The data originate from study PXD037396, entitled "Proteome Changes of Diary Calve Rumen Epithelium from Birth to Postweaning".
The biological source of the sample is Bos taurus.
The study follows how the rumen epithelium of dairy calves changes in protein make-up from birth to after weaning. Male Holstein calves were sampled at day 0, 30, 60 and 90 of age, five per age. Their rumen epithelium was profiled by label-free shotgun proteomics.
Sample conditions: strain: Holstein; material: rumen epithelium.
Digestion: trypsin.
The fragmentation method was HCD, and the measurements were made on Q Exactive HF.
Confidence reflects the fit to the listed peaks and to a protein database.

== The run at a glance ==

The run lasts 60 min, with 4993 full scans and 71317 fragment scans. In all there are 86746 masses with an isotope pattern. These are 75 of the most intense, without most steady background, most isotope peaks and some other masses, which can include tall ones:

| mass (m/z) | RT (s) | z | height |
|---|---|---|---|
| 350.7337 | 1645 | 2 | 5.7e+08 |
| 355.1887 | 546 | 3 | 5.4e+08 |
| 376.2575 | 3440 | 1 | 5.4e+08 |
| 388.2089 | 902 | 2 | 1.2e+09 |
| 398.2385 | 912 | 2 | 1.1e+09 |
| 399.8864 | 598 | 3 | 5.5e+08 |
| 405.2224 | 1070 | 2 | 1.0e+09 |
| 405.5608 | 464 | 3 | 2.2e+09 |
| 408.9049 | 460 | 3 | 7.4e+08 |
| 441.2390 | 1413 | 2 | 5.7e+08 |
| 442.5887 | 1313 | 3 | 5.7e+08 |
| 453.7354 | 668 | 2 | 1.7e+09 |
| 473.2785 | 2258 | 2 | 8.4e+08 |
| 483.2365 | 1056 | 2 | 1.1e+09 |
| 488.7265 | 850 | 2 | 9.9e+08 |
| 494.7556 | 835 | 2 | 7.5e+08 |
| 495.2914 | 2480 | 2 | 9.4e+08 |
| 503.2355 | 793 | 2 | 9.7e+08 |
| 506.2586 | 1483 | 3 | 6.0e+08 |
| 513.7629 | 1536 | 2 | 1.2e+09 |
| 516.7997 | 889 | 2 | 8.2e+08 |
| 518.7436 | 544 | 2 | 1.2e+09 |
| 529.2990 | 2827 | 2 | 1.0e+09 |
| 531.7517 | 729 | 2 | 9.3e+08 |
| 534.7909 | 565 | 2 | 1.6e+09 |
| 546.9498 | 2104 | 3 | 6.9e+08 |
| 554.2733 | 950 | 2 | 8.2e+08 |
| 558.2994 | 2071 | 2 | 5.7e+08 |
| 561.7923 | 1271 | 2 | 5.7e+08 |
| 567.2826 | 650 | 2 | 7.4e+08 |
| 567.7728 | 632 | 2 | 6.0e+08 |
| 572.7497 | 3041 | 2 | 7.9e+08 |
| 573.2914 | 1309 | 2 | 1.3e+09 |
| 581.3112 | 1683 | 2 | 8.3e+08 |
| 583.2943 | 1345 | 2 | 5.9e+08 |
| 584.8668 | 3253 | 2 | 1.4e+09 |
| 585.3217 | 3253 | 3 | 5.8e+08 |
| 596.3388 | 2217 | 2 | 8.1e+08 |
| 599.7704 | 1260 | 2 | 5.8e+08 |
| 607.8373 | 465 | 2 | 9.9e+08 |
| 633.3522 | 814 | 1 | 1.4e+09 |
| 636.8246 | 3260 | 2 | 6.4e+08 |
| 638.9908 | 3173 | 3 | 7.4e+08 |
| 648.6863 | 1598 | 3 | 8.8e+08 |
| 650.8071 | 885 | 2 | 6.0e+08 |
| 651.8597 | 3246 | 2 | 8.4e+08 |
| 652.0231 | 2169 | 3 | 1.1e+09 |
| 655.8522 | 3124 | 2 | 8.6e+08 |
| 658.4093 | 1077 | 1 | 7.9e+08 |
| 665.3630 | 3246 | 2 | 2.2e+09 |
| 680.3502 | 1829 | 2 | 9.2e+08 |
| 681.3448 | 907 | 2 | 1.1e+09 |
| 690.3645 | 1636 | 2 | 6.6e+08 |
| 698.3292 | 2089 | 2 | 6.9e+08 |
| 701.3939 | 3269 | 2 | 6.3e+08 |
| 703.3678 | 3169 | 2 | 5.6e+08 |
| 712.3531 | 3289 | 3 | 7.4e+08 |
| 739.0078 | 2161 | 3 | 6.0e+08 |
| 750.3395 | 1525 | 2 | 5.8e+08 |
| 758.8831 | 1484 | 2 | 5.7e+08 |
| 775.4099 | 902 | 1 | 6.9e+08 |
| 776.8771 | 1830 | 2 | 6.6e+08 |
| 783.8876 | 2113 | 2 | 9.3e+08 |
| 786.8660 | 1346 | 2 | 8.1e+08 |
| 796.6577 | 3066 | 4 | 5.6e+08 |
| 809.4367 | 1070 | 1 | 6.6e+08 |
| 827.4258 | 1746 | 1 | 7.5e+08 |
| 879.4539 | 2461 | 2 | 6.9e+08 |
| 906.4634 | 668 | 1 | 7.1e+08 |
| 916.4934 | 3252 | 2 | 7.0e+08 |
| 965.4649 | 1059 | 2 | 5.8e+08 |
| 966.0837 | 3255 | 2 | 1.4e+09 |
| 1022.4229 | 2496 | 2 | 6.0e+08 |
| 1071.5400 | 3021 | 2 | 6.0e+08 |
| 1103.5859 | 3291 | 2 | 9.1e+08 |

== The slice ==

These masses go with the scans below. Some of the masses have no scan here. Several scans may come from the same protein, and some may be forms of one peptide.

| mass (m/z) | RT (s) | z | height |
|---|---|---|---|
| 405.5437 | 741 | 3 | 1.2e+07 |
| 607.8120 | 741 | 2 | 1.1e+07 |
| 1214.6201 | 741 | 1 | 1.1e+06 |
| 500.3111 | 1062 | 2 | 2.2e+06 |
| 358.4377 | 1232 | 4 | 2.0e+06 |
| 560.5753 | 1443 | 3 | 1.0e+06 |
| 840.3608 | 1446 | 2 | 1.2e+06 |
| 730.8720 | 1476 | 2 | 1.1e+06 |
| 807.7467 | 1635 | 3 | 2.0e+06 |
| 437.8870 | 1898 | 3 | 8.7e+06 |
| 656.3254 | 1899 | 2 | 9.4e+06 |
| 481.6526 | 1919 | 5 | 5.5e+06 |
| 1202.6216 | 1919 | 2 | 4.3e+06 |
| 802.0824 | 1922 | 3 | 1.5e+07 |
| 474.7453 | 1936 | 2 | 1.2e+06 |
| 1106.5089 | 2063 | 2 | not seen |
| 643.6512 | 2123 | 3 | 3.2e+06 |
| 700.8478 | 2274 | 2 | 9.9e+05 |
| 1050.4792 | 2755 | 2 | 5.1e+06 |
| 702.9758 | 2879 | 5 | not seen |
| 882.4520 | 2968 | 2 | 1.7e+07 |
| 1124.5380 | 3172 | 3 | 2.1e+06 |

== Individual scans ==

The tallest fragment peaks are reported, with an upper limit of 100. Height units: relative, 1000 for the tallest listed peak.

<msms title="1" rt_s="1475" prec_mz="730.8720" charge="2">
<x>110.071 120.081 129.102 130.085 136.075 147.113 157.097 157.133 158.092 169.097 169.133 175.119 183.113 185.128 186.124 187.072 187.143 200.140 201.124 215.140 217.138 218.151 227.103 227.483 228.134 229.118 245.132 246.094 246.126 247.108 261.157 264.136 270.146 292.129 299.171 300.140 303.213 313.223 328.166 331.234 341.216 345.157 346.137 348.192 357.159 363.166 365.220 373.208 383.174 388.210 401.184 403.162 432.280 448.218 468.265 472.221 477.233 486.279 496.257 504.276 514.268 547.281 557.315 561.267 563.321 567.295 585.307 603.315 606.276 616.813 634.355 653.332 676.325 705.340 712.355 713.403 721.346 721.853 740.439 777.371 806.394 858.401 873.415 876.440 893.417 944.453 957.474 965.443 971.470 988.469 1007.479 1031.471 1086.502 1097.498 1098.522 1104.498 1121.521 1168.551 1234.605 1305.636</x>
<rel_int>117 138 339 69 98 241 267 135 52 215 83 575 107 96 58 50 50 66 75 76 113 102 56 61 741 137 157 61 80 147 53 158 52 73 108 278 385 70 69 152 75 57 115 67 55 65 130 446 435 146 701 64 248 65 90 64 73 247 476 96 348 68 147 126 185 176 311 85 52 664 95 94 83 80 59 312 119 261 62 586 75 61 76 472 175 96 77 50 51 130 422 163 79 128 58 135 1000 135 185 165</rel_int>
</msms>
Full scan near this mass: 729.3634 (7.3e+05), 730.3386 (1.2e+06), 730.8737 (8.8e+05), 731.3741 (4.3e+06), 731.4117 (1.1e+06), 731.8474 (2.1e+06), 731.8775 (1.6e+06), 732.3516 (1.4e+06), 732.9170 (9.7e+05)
Labelled peaks: [(175.119, "y1"), (303.213, "y2"), (547.281, "y4"), (676.325, "y5"), (777.371, "y6"), (876.440, "y7"), (157.097, "b2"), (228.134, "b3"), (341.216, "b4"), (585.307, "b6"), (158.092, "y1-17"), (567.295, "b6-18"), (129.102, "a2"), (200.140, "a3"), (313.223, "a4"), (348.192, "FVT internal"), (477.233, "FVTE internal"), (120.081, "imm. F")]
Match: GVAIN[Ammonia-loss]FVTEEDKR 70%

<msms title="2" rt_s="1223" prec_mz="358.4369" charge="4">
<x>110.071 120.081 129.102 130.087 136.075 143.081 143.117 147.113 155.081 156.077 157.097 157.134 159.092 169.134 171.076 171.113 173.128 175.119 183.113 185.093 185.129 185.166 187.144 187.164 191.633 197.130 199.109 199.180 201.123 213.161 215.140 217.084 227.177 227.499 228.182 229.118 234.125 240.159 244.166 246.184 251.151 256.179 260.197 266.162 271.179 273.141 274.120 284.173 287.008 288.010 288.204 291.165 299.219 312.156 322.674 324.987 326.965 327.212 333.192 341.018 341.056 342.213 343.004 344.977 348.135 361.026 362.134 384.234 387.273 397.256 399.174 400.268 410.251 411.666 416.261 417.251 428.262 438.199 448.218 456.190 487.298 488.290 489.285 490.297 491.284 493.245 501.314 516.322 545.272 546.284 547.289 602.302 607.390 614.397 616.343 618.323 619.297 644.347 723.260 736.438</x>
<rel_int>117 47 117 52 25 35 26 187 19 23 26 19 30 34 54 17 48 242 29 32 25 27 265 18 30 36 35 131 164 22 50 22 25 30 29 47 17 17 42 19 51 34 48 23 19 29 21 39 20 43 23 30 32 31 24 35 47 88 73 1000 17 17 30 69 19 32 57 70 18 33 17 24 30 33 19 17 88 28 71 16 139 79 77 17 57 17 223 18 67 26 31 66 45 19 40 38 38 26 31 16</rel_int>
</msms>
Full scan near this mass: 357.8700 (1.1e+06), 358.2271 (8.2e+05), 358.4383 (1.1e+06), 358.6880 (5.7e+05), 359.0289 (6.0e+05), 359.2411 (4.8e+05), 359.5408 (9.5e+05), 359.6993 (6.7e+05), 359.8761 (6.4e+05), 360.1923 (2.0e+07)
Labelled peaks: [(147.113, "y1"), (284.173, "y2"), (397.256, "y3"), (723.260, "b6"), (362.134, "b6^2"), (411.666, "b7^2"), (129.102, "y1-18"), (130.087, "y1-17"), (266.162, "y2-18"), (185.093, "a2"), (110.071, "imm. H")]
Match: PDEEDHVLVLHK 45%

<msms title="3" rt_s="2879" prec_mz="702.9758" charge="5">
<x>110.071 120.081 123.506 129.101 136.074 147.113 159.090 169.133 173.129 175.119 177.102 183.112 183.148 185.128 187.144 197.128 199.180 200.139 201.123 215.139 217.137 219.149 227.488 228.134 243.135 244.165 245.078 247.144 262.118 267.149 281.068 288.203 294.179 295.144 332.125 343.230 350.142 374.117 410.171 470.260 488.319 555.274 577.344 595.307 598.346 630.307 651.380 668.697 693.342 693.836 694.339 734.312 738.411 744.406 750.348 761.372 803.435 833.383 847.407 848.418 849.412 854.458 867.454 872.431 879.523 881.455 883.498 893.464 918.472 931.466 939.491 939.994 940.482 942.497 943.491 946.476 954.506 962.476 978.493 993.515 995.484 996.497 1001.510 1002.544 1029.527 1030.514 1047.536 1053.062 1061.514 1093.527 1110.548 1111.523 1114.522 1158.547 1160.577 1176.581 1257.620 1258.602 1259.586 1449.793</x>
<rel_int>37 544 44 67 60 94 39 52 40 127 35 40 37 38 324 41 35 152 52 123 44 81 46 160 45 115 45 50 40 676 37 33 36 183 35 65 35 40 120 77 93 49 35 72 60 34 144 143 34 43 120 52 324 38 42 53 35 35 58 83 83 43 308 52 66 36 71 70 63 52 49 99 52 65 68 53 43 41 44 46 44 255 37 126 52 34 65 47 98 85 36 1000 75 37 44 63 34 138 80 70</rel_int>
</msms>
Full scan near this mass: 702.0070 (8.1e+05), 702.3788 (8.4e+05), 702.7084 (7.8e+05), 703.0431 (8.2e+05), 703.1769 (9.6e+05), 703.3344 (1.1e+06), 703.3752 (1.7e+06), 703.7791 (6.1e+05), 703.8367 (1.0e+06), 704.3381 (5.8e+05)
Labelled peaks: [(147.113, "y1"), (244.165, "y2"), (470.260, "y4"), (598.346, "y5"), (883.498, "y7"), (1449.793, "y12"), (1002.544, "y17^2"), (668.697, "y17^3"), (1053.062, "y18^2"), (1029.527, "y27^3"), (215.139, "b2"), (946.476, "b9"), (1061.514, "b10"), (1160.577, "b11"), (129.101, "y1-18"), (993.515, "y17-18^2"), (197.128, "b2-18"), (187.144, "a2"), (350.142, "PHD internal"), (555.274, "PAEEK internal"), (110.071, "imm. H"), (120.081, "imm. F"), (159.090, "imm. W")]
Match: TILPHDPTADVFVTPAEEKPVEIQWVKPEPK 90%
Another precursor seems to contribute: FFDEESYSLLR [z=2] - y1 175.119, y2 288.203, b2 295.144, b3 410.171, y4 488.319, y5 651.380, y6 738.411, y7 867.454, y8 996.497, y9 1111.523

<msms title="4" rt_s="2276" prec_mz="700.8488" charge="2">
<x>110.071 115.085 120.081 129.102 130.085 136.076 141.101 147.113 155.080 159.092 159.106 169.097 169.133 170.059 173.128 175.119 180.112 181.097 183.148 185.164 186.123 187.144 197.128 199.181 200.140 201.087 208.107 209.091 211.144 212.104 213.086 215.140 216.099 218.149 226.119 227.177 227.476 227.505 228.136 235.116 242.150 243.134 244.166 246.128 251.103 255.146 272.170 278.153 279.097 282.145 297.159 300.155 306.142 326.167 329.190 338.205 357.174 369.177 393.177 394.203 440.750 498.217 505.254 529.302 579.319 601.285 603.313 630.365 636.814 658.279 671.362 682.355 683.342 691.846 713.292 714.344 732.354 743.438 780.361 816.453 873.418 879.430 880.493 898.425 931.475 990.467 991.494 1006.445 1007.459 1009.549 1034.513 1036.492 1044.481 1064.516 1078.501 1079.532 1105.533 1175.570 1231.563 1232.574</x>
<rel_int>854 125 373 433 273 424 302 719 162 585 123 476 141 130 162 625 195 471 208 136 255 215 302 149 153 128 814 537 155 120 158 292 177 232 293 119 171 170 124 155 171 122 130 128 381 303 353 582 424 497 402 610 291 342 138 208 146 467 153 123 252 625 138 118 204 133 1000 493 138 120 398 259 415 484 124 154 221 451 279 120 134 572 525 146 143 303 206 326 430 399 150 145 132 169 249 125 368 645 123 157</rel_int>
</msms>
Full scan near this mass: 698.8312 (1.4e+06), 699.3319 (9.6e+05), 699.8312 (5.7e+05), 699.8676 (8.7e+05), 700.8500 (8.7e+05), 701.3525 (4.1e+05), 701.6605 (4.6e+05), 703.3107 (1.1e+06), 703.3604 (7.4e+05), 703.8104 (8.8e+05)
Labelled peaks: [(147.113, "y1"), (278.153, "y2"), (393.177, "y3"), (603.313, "y5"), (732.354, "y6"), (879.430, "y7"), (1078.501, "y9"), (1175.570, "y10"), (636.814, "y11^2"), (226.119, "b2"), (394.203, "b4"), (129.102, "y1-18"), (130.085, "y1-17"), (714.344, "y6-18"), (990.467, "y8-17"), (208.107, "b2-18"), (209.091, "b2-17"), (306.142, "b3-17"), (780.361, "b7-18"), (991.494, "b9-17"), (1105.533, "b10-18"), (691.846, "precursor-18^2"), (326.167, "PLD internal"), (120.081, "imm. F")]
Match: QPPAQFEPLDMK 99%

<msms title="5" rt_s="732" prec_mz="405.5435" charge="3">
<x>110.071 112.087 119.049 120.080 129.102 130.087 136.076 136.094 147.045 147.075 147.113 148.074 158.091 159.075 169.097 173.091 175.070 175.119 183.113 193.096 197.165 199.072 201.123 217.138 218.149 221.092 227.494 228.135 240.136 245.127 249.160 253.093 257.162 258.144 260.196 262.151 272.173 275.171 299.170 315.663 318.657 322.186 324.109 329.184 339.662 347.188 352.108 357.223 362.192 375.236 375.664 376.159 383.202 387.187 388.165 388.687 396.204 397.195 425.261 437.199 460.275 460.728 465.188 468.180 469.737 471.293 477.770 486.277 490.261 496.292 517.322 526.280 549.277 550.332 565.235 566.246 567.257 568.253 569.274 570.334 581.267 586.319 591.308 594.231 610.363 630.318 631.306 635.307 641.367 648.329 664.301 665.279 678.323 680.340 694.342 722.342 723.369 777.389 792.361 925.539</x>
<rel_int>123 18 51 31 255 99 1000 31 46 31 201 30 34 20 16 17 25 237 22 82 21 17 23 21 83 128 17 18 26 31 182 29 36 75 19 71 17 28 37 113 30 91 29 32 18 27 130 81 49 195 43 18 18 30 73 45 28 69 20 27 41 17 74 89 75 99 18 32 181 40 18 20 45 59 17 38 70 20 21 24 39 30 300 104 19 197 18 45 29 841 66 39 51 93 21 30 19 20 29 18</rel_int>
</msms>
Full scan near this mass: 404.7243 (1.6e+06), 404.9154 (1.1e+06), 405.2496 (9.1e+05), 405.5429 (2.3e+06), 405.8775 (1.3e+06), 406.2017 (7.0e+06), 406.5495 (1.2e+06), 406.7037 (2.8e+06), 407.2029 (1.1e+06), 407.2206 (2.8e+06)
Labelled peaks: [(147.113, "y1"), (275.171, "y2"), (471.293, "y4"), (586.319, "y5"), (362.192, "y6^2"), (469.737, "y9^2"), (526.280, "y10^2"), (129.102, "y1-18"), (130.087, "y1-17"), (257.162, "y2-18"), (258.144, "y2-17"), (460.728, "y9-18^2"), (249.160, "a2"), (228.135, "LGG internal"), (329.184, "LGGT internal"), (110.071, "imm. H"), (136.076, "imm. Y")]
Match: YLGGTHDPVQK 99%
Another precursor seems to contribute: YGTDLSR [z=2] - y1 175.119, b2 221.092, y2 262.151, y3 375.236, y4 490.261, y5 591.308, y6 648.329

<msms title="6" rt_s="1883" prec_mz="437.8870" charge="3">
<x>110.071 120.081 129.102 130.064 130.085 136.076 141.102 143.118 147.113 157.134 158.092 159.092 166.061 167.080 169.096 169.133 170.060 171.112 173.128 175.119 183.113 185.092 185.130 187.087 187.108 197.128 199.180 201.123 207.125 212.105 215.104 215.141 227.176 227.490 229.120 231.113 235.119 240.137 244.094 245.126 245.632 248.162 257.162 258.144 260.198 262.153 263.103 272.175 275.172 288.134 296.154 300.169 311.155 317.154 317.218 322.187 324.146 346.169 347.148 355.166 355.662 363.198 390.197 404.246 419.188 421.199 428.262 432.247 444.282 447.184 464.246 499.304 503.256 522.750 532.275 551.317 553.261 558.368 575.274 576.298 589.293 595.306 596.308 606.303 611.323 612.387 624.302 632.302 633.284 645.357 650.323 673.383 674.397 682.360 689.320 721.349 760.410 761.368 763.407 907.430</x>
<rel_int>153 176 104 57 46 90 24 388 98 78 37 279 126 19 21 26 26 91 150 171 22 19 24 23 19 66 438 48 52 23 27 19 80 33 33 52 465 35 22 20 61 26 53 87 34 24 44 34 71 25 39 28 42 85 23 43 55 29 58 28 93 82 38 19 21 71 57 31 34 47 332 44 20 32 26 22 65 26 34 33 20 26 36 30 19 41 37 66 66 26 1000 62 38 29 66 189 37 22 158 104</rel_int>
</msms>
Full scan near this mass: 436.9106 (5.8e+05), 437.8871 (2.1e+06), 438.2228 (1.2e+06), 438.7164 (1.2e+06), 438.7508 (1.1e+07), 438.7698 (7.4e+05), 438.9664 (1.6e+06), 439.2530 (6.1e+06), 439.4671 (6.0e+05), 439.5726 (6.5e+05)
Labelled peaks: [(147.113, "y1"), (275.172, "y2"), (390.197, "y3"), (553.261, "y4"), (624.302, "y5"), (721.349, "y6"), (907.430, "y7"), (522.750, "y8^2"), (171.112, "b2"), (296.154, "b5^2"), (129.102, "y1-18"), (130.085, "y1-17"), (257.162, "y2-18"), (258.144, "y2-17"), (187.087, "y3-17^2"), (143.118, "a2"), (421.199, "PHW internal"), (447.184, "PAYD internal"), (110.071, "imm. H"), (136.076, "imm. Y"), (159.092, "imm. W")]
Match: GLPHWPAYDQK 99%

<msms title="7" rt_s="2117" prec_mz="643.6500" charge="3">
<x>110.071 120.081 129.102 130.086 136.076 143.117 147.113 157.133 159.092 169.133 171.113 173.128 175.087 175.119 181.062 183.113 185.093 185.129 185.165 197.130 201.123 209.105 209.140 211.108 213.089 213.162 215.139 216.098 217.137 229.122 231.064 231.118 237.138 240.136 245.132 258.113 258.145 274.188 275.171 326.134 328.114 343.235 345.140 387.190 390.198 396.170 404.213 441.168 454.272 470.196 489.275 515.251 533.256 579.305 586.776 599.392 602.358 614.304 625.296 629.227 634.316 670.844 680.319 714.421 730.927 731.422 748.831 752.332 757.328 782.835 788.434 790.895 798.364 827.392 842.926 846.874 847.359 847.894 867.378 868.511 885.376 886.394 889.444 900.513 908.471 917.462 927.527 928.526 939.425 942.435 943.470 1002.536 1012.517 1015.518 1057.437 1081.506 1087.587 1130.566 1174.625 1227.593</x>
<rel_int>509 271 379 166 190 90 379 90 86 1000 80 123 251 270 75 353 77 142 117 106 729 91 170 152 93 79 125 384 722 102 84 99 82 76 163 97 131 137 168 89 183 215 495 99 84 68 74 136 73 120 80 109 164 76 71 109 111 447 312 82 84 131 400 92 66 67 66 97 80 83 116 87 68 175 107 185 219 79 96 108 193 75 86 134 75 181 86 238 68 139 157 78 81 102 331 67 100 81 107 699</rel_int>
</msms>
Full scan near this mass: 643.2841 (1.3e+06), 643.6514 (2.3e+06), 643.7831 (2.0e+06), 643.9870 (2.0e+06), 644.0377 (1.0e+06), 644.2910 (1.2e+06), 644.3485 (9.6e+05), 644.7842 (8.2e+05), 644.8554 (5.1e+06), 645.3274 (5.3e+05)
Labelled peaks: [(147.113, "y1"), (343.235, "y3"), (599.392, "y5"), (714.421, "y6"), (1015.518, "y8"), (1130.566, "y9"), (1227.593, "y10"), (614.304, "y10^2"), (670.844, "y11^2"), (842.926, "y14^2"), (245.132, "b2"), (129.102, "y1-18"), (130.086, "y1-17"), (454.272, "y4-17"), (790.895, "y13-17^2"), (217.137, "a2"), (328.114, "PDD internal"), (345.140, "SQE internal"), (159.092, "imm. W")]
Match: LMSQELPDDWDKQPVK 99%

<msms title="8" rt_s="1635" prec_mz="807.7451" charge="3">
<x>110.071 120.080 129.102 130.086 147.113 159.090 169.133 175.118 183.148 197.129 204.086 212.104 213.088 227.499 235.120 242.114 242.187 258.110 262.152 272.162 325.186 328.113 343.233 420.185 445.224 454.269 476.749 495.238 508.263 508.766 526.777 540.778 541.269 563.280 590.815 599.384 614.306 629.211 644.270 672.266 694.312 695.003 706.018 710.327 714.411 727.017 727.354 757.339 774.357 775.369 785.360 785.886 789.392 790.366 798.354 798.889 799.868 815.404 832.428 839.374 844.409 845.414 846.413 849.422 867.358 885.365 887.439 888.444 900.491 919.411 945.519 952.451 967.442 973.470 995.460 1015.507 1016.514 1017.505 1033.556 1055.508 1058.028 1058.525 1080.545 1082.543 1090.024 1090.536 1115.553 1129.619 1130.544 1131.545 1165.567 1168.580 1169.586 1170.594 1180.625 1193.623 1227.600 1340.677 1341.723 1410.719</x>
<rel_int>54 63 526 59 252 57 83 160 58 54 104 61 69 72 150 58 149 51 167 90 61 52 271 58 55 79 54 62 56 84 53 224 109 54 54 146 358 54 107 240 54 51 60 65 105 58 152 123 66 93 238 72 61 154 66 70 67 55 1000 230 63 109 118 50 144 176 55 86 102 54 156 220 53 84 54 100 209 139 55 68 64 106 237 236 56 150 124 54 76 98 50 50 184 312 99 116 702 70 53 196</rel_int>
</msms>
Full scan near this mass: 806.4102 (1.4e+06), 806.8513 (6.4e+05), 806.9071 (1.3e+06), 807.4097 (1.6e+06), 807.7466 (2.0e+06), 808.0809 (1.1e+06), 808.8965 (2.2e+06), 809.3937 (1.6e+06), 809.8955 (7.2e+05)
Labelled peaks: [(147.113, "y1"), (343.233, "y3"), (599.384, "y5"), (714.411, "y6"), (900.491, "y7"), (1015.507, "y8"), (508.263, "y8^2"), (1130.544, "y9"), (1227.600, "y10"), (614.306, "y10^2"), (1340.677, "y11"), (1090.024, "y18^2"), (727.017, "y18^3"), (242.187, "b2"), (1080.545, "b9"), (540.778, "b9^2"), (1193.623, "b10"), (129.102, "y1-18"), (130.086, "y1-17"), (454.269, "y4-17"), (1058.028, "y18-64^2"), (325.186, "QPV internal"), (328.113, "PDD internal"), (495.238, "PHLM[Oxidation] internal"), (710.327, "PHLM[Oxidation]SQ internal"), (110.071, "imm. H"), (159.090, "imm. W"), (508.766, "y8^2+i"), (727.354, "y18^3+i"), (1016.514, "y8+i"), (1058.525, "y18-64^2+i"), (1131.545, "y9+i")]
Match: IKPHLM[Oxidation]SQELPDDWDKQPVK selected as M+1 90%

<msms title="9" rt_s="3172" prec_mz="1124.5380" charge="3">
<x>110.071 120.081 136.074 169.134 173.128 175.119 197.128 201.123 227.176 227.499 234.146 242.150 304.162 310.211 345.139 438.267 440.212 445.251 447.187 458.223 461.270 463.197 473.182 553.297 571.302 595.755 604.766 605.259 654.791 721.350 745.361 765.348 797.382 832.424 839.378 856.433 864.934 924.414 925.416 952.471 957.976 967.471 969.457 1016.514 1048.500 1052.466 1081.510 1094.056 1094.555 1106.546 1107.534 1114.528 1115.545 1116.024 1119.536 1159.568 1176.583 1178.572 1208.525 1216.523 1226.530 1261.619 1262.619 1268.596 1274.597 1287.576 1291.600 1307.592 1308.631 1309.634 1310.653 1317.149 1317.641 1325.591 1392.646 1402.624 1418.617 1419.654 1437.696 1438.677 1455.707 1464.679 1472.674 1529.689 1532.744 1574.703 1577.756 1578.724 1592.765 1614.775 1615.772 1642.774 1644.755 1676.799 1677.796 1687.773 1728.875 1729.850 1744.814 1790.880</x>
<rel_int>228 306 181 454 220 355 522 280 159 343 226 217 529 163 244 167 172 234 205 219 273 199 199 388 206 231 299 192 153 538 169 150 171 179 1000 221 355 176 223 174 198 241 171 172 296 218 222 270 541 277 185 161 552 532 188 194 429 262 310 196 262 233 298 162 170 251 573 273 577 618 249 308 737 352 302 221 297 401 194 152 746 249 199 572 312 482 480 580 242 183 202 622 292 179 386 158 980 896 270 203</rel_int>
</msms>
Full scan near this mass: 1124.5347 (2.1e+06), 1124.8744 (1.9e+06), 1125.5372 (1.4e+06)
Labelled peaks: [(234.146, "y2"), (461.270, "y4"), (1048.500, "y9"), (1119.536, "y10"), (1176.583, "y11"), (1291.600, "y12"), (1419.654, "y13"), (1532.744, "y14"), (1728.875, "y16"), (864.934, "y16^2"), (201.123, "b2"), (924.414, "b9"), (1052.466, "b10"), (1226.530, "b12"), (1325.591, "b13"), (1472.674, "b14"), (1529.689, "b15"), (765.348, "b15^2"), (1642.774, "b16"), (1455.707, "b28^2"), (1159.568, "y11-17"), (1274.597, "y12-17"), (1402.624, "y13-17"), (1614.775, "y15-17"), (856.433, "y16-17^2"), (1208.525, "b12-18"), (604.766, "b12-18^2"), (605.259, "b12-17^2"), (1307.592, "b13-18"), (654.791, "b13-17^2"), (967.471, "b19-18^2"), (173.128, "a2"), (310.211, "IPV internal"), (345.139, "EQS internal"), (553.297, "PVLQD internal"), (110.071, "imm. H"), (120.081, "imm. F"), (925.416, "b9+i"), (1615.772, "y15-17+i")]
Match: TVIGDHGDEQSSVFGIPVLQDGASEEEINLSK selected as M+1 90%

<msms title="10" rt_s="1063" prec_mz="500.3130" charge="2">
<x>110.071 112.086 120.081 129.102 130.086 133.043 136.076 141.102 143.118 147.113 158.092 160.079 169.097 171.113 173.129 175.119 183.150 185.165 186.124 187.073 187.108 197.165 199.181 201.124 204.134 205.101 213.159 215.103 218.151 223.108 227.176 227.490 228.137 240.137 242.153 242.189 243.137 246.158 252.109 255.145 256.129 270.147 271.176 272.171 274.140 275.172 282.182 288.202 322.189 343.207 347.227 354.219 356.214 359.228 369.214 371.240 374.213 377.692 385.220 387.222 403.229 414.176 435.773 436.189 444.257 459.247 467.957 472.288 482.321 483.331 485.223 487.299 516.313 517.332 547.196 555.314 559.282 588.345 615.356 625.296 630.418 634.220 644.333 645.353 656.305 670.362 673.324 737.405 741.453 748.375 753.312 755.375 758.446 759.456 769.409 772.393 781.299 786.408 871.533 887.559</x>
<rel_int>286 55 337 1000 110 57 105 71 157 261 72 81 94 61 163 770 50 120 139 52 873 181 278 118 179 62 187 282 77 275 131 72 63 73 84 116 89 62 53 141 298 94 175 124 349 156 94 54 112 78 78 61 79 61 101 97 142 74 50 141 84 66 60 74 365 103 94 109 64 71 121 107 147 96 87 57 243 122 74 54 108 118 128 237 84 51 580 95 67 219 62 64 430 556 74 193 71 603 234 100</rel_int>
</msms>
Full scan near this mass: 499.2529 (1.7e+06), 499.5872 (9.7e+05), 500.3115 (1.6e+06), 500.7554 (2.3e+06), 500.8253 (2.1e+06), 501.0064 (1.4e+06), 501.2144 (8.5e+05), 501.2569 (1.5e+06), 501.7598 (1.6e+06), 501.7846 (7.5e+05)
Labelled peaks: [(147.113, "y1"), (204.134, "y2"), (275.172, "y3"), (403.229, "y4"), (516.313, "y5"), (645.353, "y6"), (758.446, "y7"), (871.533, "y8"), (242.189, "b2"), (129.102, "y1-18"), (130.086, "y1-17"), (186.124, "y2-18"), (187.108, "y2-17"), (385.220, "y4-18"), (354.219, "b6-18^2")]
Match: KLIELQAGK 99%

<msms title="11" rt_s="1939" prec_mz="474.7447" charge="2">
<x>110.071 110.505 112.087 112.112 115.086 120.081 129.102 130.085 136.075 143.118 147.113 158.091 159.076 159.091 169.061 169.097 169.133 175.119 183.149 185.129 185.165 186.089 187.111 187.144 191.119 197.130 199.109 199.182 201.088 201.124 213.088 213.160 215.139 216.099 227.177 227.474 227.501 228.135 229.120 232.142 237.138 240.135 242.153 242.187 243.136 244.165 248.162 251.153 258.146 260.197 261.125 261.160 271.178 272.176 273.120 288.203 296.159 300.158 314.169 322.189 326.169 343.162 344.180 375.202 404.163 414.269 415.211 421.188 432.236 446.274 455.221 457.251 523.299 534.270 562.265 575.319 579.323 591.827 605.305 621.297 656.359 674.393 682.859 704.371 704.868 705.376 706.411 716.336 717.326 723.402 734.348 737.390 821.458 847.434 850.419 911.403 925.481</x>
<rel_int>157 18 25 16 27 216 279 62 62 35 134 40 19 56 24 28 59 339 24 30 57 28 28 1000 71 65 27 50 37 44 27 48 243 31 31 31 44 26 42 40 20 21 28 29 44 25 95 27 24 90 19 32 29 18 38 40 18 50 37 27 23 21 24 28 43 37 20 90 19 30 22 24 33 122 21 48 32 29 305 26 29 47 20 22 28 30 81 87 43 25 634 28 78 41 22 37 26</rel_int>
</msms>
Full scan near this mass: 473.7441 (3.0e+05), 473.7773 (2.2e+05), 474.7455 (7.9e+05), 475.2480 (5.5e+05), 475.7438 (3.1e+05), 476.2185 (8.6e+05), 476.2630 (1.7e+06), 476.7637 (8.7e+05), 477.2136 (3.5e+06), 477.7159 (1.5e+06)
Labelled peaks: [(175.119, "y1"), (421.188, "y3"), (534.270, "y4"), (605.305, "y5"), (734.348, "y6"), (847.434, "y7"), (215.139, "b2"), (344.180, "b3"), (158.091, "y1-17"), (273.120, "y2-17"), (404.163, "y3-17"), (716.336, "y6-18"), (717.326, "y6-17"), (197.130, "b2-18"), (326.169, "b3-18"), (187.144, "a2"), (185.129, "AL internal"), (201.088, "EA internal"), (296.159, "LEA-18 internal"), (314.169, "LEA internal"), (112.087, "imm. R-17")]
Match: TLEALMDR 99%

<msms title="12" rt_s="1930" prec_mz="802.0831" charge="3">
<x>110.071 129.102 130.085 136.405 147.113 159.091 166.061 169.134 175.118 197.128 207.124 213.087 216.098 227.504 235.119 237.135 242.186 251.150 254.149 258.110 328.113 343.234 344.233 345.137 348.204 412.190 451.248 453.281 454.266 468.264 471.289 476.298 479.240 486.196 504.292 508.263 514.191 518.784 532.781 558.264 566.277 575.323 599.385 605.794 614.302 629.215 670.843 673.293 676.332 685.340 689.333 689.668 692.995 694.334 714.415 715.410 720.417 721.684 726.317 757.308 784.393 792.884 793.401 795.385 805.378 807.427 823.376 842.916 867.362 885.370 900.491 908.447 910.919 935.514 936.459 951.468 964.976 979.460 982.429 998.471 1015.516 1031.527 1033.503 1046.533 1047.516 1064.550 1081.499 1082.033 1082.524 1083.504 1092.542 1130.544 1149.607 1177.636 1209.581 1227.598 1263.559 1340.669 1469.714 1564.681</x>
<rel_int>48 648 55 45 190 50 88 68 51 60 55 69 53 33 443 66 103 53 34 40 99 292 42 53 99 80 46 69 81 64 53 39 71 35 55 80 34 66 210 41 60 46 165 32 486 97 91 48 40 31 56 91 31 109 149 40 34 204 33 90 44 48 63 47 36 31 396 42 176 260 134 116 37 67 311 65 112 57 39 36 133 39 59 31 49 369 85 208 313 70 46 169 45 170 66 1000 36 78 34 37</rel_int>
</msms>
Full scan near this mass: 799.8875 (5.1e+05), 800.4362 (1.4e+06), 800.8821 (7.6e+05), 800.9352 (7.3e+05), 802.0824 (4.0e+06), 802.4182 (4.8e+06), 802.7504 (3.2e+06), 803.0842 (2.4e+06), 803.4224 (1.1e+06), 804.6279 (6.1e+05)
Compared with scan 7, the neutral mass is about 475.30 Da heavier. Shared peaks include that scan's y5, y6, y8, y9, y10, y10^2, y11^2 and y14^2. Moved by the same mass: that scan's b2 to 720.417 (b6 here).
Labelled peaks: [(147.113, "y1"), (343.234, "y3"), (471.289, "y4"), (599.385, "y5"), (714.415, "y6"), (900.491, "y7"), (1015.516, "y8"), (508.263, "y8^2"), (1130.544, "y9"), (1227.598, "y10"), (614.302, "y10^2"), (1340.669, "y11"), (670.843, "y11^2"), (1469.714, "y12"), (842.916, "y14^2"), (908.447, "y15^2"), (964.976, "y16^2"), (1033.503, "y17^2"), (689.333, "y17^3"), (1082.033, "y18^2"), (721.684, "y18^3"), (242.186, "b2"), (476.298, "b4"), (720.417, "b6"), (935.514, "b8"), (468.264, "b8^2"), (1064.550, "b9"), (532.781, "b9^2"), (1177.636, "b10"), (129.102, "y1-18"), (130.085, "y1-17"), (453.281, "y4-18"), (454.266, "y4-17"), (1209.581, "y10-18"), (605.794, "y10-17^2"), (1046.533, "b9-18"), (1047.516, "b9-17"), (169.134, "PV-28 internal"), (197.128, "PV internal"), (207.124, "PH-28 internal"), (213.087, "PD internal"), (216.098, "SQ internal"), (235.119, "PH internal"), (251.150, "HL internal"), (258.110, "QE internal"), (328.113, "PDD internal"), (345.137, "SQE internal"), (348.204, "PHL internal"), (479.240, "PHLM internal"), (514.191, "PDDW internal"), (558.264, "WDKQ internal"), (566.277, "PHLMS internal"), (629.215, "PDDWD internal"), (694.334, "PHLMSQ internal"), (110.071, "imm. H"), (159.091, "imm. W"), (689.668, "y17^3+i")]
Match: IKPHLMSQELPDDWDKQPVK 99%

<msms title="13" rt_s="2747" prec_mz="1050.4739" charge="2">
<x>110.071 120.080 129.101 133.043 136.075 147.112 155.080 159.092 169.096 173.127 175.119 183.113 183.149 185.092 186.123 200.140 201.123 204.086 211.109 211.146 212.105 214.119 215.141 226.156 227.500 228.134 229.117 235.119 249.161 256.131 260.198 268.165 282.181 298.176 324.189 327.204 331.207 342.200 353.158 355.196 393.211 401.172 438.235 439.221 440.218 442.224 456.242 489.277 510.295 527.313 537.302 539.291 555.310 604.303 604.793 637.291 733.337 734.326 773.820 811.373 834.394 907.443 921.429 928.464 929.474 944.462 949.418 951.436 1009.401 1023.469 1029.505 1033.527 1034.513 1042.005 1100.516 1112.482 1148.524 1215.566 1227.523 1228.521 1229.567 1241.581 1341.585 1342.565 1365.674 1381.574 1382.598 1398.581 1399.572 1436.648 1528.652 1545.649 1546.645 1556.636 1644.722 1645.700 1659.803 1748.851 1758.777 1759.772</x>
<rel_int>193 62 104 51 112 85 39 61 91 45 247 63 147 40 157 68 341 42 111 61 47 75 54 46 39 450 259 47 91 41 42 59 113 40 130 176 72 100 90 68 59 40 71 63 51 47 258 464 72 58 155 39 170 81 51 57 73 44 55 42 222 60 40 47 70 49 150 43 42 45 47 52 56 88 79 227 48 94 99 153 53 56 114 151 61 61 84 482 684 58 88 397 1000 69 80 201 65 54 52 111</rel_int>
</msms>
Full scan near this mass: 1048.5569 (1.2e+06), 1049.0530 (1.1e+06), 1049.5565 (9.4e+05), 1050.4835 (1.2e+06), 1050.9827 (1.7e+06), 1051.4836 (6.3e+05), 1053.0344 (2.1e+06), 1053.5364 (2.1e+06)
Labelled peaks: [(175.119, "y1"), (331.207, "y3"), (489.277, "y5"), (604.303, "y6"), (733.337, "y7"), (834.394, "y8"), (949.418, "y9"), (1112.482, "y10"), (1227.523, "y11"), (1398.581, "y13"), (1545.649, "y14"), (1644.722, "y15"), (1758.777, "y16"), (229.117, "b2"), (342.200, "b3"), (456.242, "b4"), (555.310, "b5"), (1381.574, "y13-17"), (211.109, "b2-18"), (324.189, "b3-18"), (438.235, "b4-18"), (439.221, "b4-17"), (537.302, "b5-18"), (201.123, "a2"), (327.204, "VLN internal"), (120.080, "imm. F"), (136.075, "imm. Y"), (1399.572, "y13+i")]
Match: EVLNVFGNDYDTEDGTGVR 99%

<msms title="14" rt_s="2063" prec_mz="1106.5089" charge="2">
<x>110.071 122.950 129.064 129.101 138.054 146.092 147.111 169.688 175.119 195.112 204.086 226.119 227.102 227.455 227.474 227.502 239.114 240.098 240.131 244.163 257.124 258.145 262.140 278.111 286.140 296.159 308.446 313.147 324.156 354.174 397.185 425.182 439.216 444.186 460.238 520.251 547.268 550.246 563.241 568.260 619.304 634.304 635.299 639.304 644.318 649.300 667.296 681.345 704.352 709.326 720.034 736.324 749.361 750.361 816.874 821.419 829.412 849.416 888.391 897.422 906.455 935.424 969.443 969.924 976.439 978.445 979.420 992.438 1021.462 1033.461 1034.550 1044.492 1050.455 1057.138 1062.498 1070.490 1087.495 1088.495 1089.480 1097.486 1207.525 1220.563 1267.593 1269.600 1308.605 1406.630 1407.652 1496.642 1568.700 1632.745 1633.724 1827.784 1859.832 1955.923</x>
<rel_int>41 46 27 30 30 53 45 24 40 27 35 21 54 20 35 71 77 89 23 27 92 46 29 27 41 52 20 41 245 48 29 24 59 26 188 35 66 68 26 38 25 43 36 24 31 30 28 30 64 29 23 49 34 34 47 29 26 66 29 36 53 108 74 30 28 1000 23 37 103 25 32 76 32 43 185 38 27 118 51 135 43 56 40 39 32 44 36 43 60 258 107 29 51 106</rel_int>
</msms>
Labelled peaks: [(147.111, "y1"), (262.140, "y2"), (460.238, "y4"), (547.268, "y5"), (749.361, "y7"), (935.424, "y9"), (1050.455, "y10"), (1220.563, "y12"), (1406.630, "y13"), (1632.745, "y15"), (816.874, "y15^2"), (1955.923, "y18"), (978.445, "y18^2"), (257.124, "b2"), (354.174, "b3"), (992.438, "b8"), (129.101, "y1-18"), (1089.480, "y11-18"), (969.443, "y18-18^2"), (969.924, "y18-17^2"), (1033.461, "y19-18^2"), (239.114, "b2-18"), (240.098, "b2-17"), (563.241, "b5-17"), (1088.495, "b9-17"), (1097.486, "precursor-18^2"), (195.112, "PP internal"), (226.119, "QP internal"), (227.102, "PE internal"), (286.140, "IGD internal"), (324.156, "PPE internal"), (550.246, "PPEPE internal"), (736.324, "PPEPEW internal")]
Match: QQPPEPEWIGDGETTSPTDK 99%

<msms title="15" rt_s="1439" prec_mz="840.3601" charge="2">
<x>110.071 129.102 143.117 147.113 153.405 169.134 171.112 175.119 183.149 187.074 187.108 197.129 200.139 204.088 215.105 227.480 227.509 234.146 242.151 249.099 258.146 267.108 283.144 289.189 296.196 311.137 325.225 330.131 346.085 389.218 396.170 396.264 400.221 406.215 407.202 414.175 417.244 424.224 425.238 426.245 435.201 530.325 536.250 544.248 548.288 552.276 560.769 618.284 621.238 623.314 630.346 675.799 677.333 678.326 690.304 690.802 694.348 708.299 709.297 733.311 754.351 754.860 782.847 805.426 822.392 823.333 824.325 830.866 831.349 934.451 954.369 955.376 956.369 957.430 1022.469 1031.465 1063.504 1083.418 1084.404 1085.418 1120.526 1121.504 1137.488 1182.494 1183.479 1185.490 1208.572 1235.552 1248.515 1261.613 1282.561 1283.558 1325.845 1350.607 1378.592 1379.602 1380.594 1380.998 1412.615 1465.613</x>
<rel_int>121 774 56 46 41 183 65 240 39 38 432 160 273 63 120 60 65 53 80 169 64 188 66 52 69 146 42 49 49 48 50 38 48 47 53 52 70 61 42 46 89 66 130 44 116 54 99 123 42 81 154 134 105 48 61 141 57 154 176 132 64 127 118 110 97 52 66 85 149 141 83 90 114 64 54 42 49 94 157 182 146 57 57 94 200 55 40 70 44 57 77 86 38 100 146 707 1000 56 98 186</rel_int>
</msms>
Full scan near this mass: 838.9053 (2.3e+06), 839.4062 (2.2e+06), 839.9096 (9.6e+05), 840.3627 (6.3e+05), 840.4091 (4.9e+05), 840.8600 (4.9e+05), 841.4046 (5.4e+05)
Labelled peaks: [(175.119, "y1"), (435.201, "y3"), (548.288, "y4"), (677.333, "y5"), (805.426, "y6"), (934.451, "y7"), (1063.504, "y8"), (1120.526, "y9"), (560.769, "y9^2"), (1235.552, "y10"), (618.284, "y10^2"), (1350.607, "y11"), (675.799, "y11^2"), (1465.613, "y12"), (733.311, "y12^2"), (782.847, "y13^2"), (215.105, "b2"), (330.131, "b3"), (187.108, "a2"), (831.349, "precursor-18^2")]
Match: DVDDDGEEKELMER 99%
Another precursor seems to contribute: VAKPVVEMDGDEMTR [z=2] - b2 171.112, b4 396.264, y4 536.250, y6 708.299, y7 823.333, y8 954.369, y9 1083.418, y12 1378.592

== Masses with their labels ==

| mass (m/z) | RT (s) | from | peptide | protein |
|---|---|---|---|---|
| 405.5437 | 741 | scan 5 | YLGGTHDPVQK | BREH1 |
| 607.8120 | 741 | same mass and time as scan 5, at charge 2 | YLGGTHDPVQK | BREH1 |
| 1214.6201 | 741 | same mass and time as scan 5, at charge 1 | YLGGTHDPVQK | BREH1 |
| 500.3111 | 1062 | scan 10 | KLIELQAGK | PRKCSH |
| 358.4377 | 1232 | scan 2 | PDEEDHVLVLHK (only a guess) | P4HB, if the peptide is right |
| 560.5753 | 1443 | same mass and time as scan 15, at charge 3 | DVDDDGEEKELMER | ABCF1 |
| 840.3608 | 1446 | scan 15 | DVDDDGEEKELMER | ABCF1 |
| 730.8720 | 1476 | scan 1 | GVAIN[Ammonia-loss]FVTEEDKR (uncertain) | EIF4A2, if the peptide is right |
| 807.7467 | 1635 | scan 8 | IKPHLM[Oxidation]SQELPDDWDKQPVK selected as M+1 | P4HB |
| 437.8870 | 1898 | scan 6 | GLPHWPAYDQK | BREH1 |
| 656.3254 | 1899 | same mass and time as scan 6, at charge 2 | GLPHWPAYDQK | BREH1 |
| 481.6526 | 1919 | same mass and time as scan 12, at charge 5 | IKPHLMSQELPDDWDKQPVK | P4HB |
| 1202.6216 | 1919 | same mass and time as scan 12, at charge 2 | IKPHLMSQELPDDWDKQPVK | P4HB |
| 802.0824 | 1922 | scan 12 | IKPHLMSQELPDDWDKQPVK | P4HB |
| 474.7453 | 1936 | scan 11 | TLEALMDR | MRPS6 |
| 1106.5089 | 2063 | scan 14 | QQPPEPEWIGDGETTSPTDK | ABCF1 |
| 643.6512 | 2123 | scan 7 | LMSQELPDDWDKQPVK | P4HB |
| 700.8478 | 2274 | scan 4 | QPPAQFEPLDMK | MCM7 |
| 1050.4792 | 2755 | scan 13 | EVLNVFGNDYDTEDGTGVR | GALE |
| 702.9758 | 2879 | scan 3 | TILPHDPTADVFVTPAEEKPVEIQWVKPEPK | BRIX1 |
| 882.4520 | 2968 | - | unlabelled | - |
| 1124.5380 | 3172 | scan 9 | TVIGDHGDEQSSVFGIPVLQDGASEEEINLSK selected as M+1 | BREH1 |

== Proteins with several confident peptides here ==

- Scans 5, 6 and 9: 3 peptides of Carboxylic ester hydrolase (BREH1, F6RL89). These scans cover residues 403-413, 463-494 and 513-523 of its 567 residues.
- Scans 7, 8 and 12: 2 peptides of Protein disulfide-isomerase (P4HB, P05307). These scans cover residues 353-372 of its 510 residues. Scan 2 may belong here too.
- Scans 14 and 15: 2 peptides of ATP-binding cassette sub-family F member 1 (ABCF1, A0A3Q1NB13). These scans cover residues 7-26 and 90-103 of its 846 residues.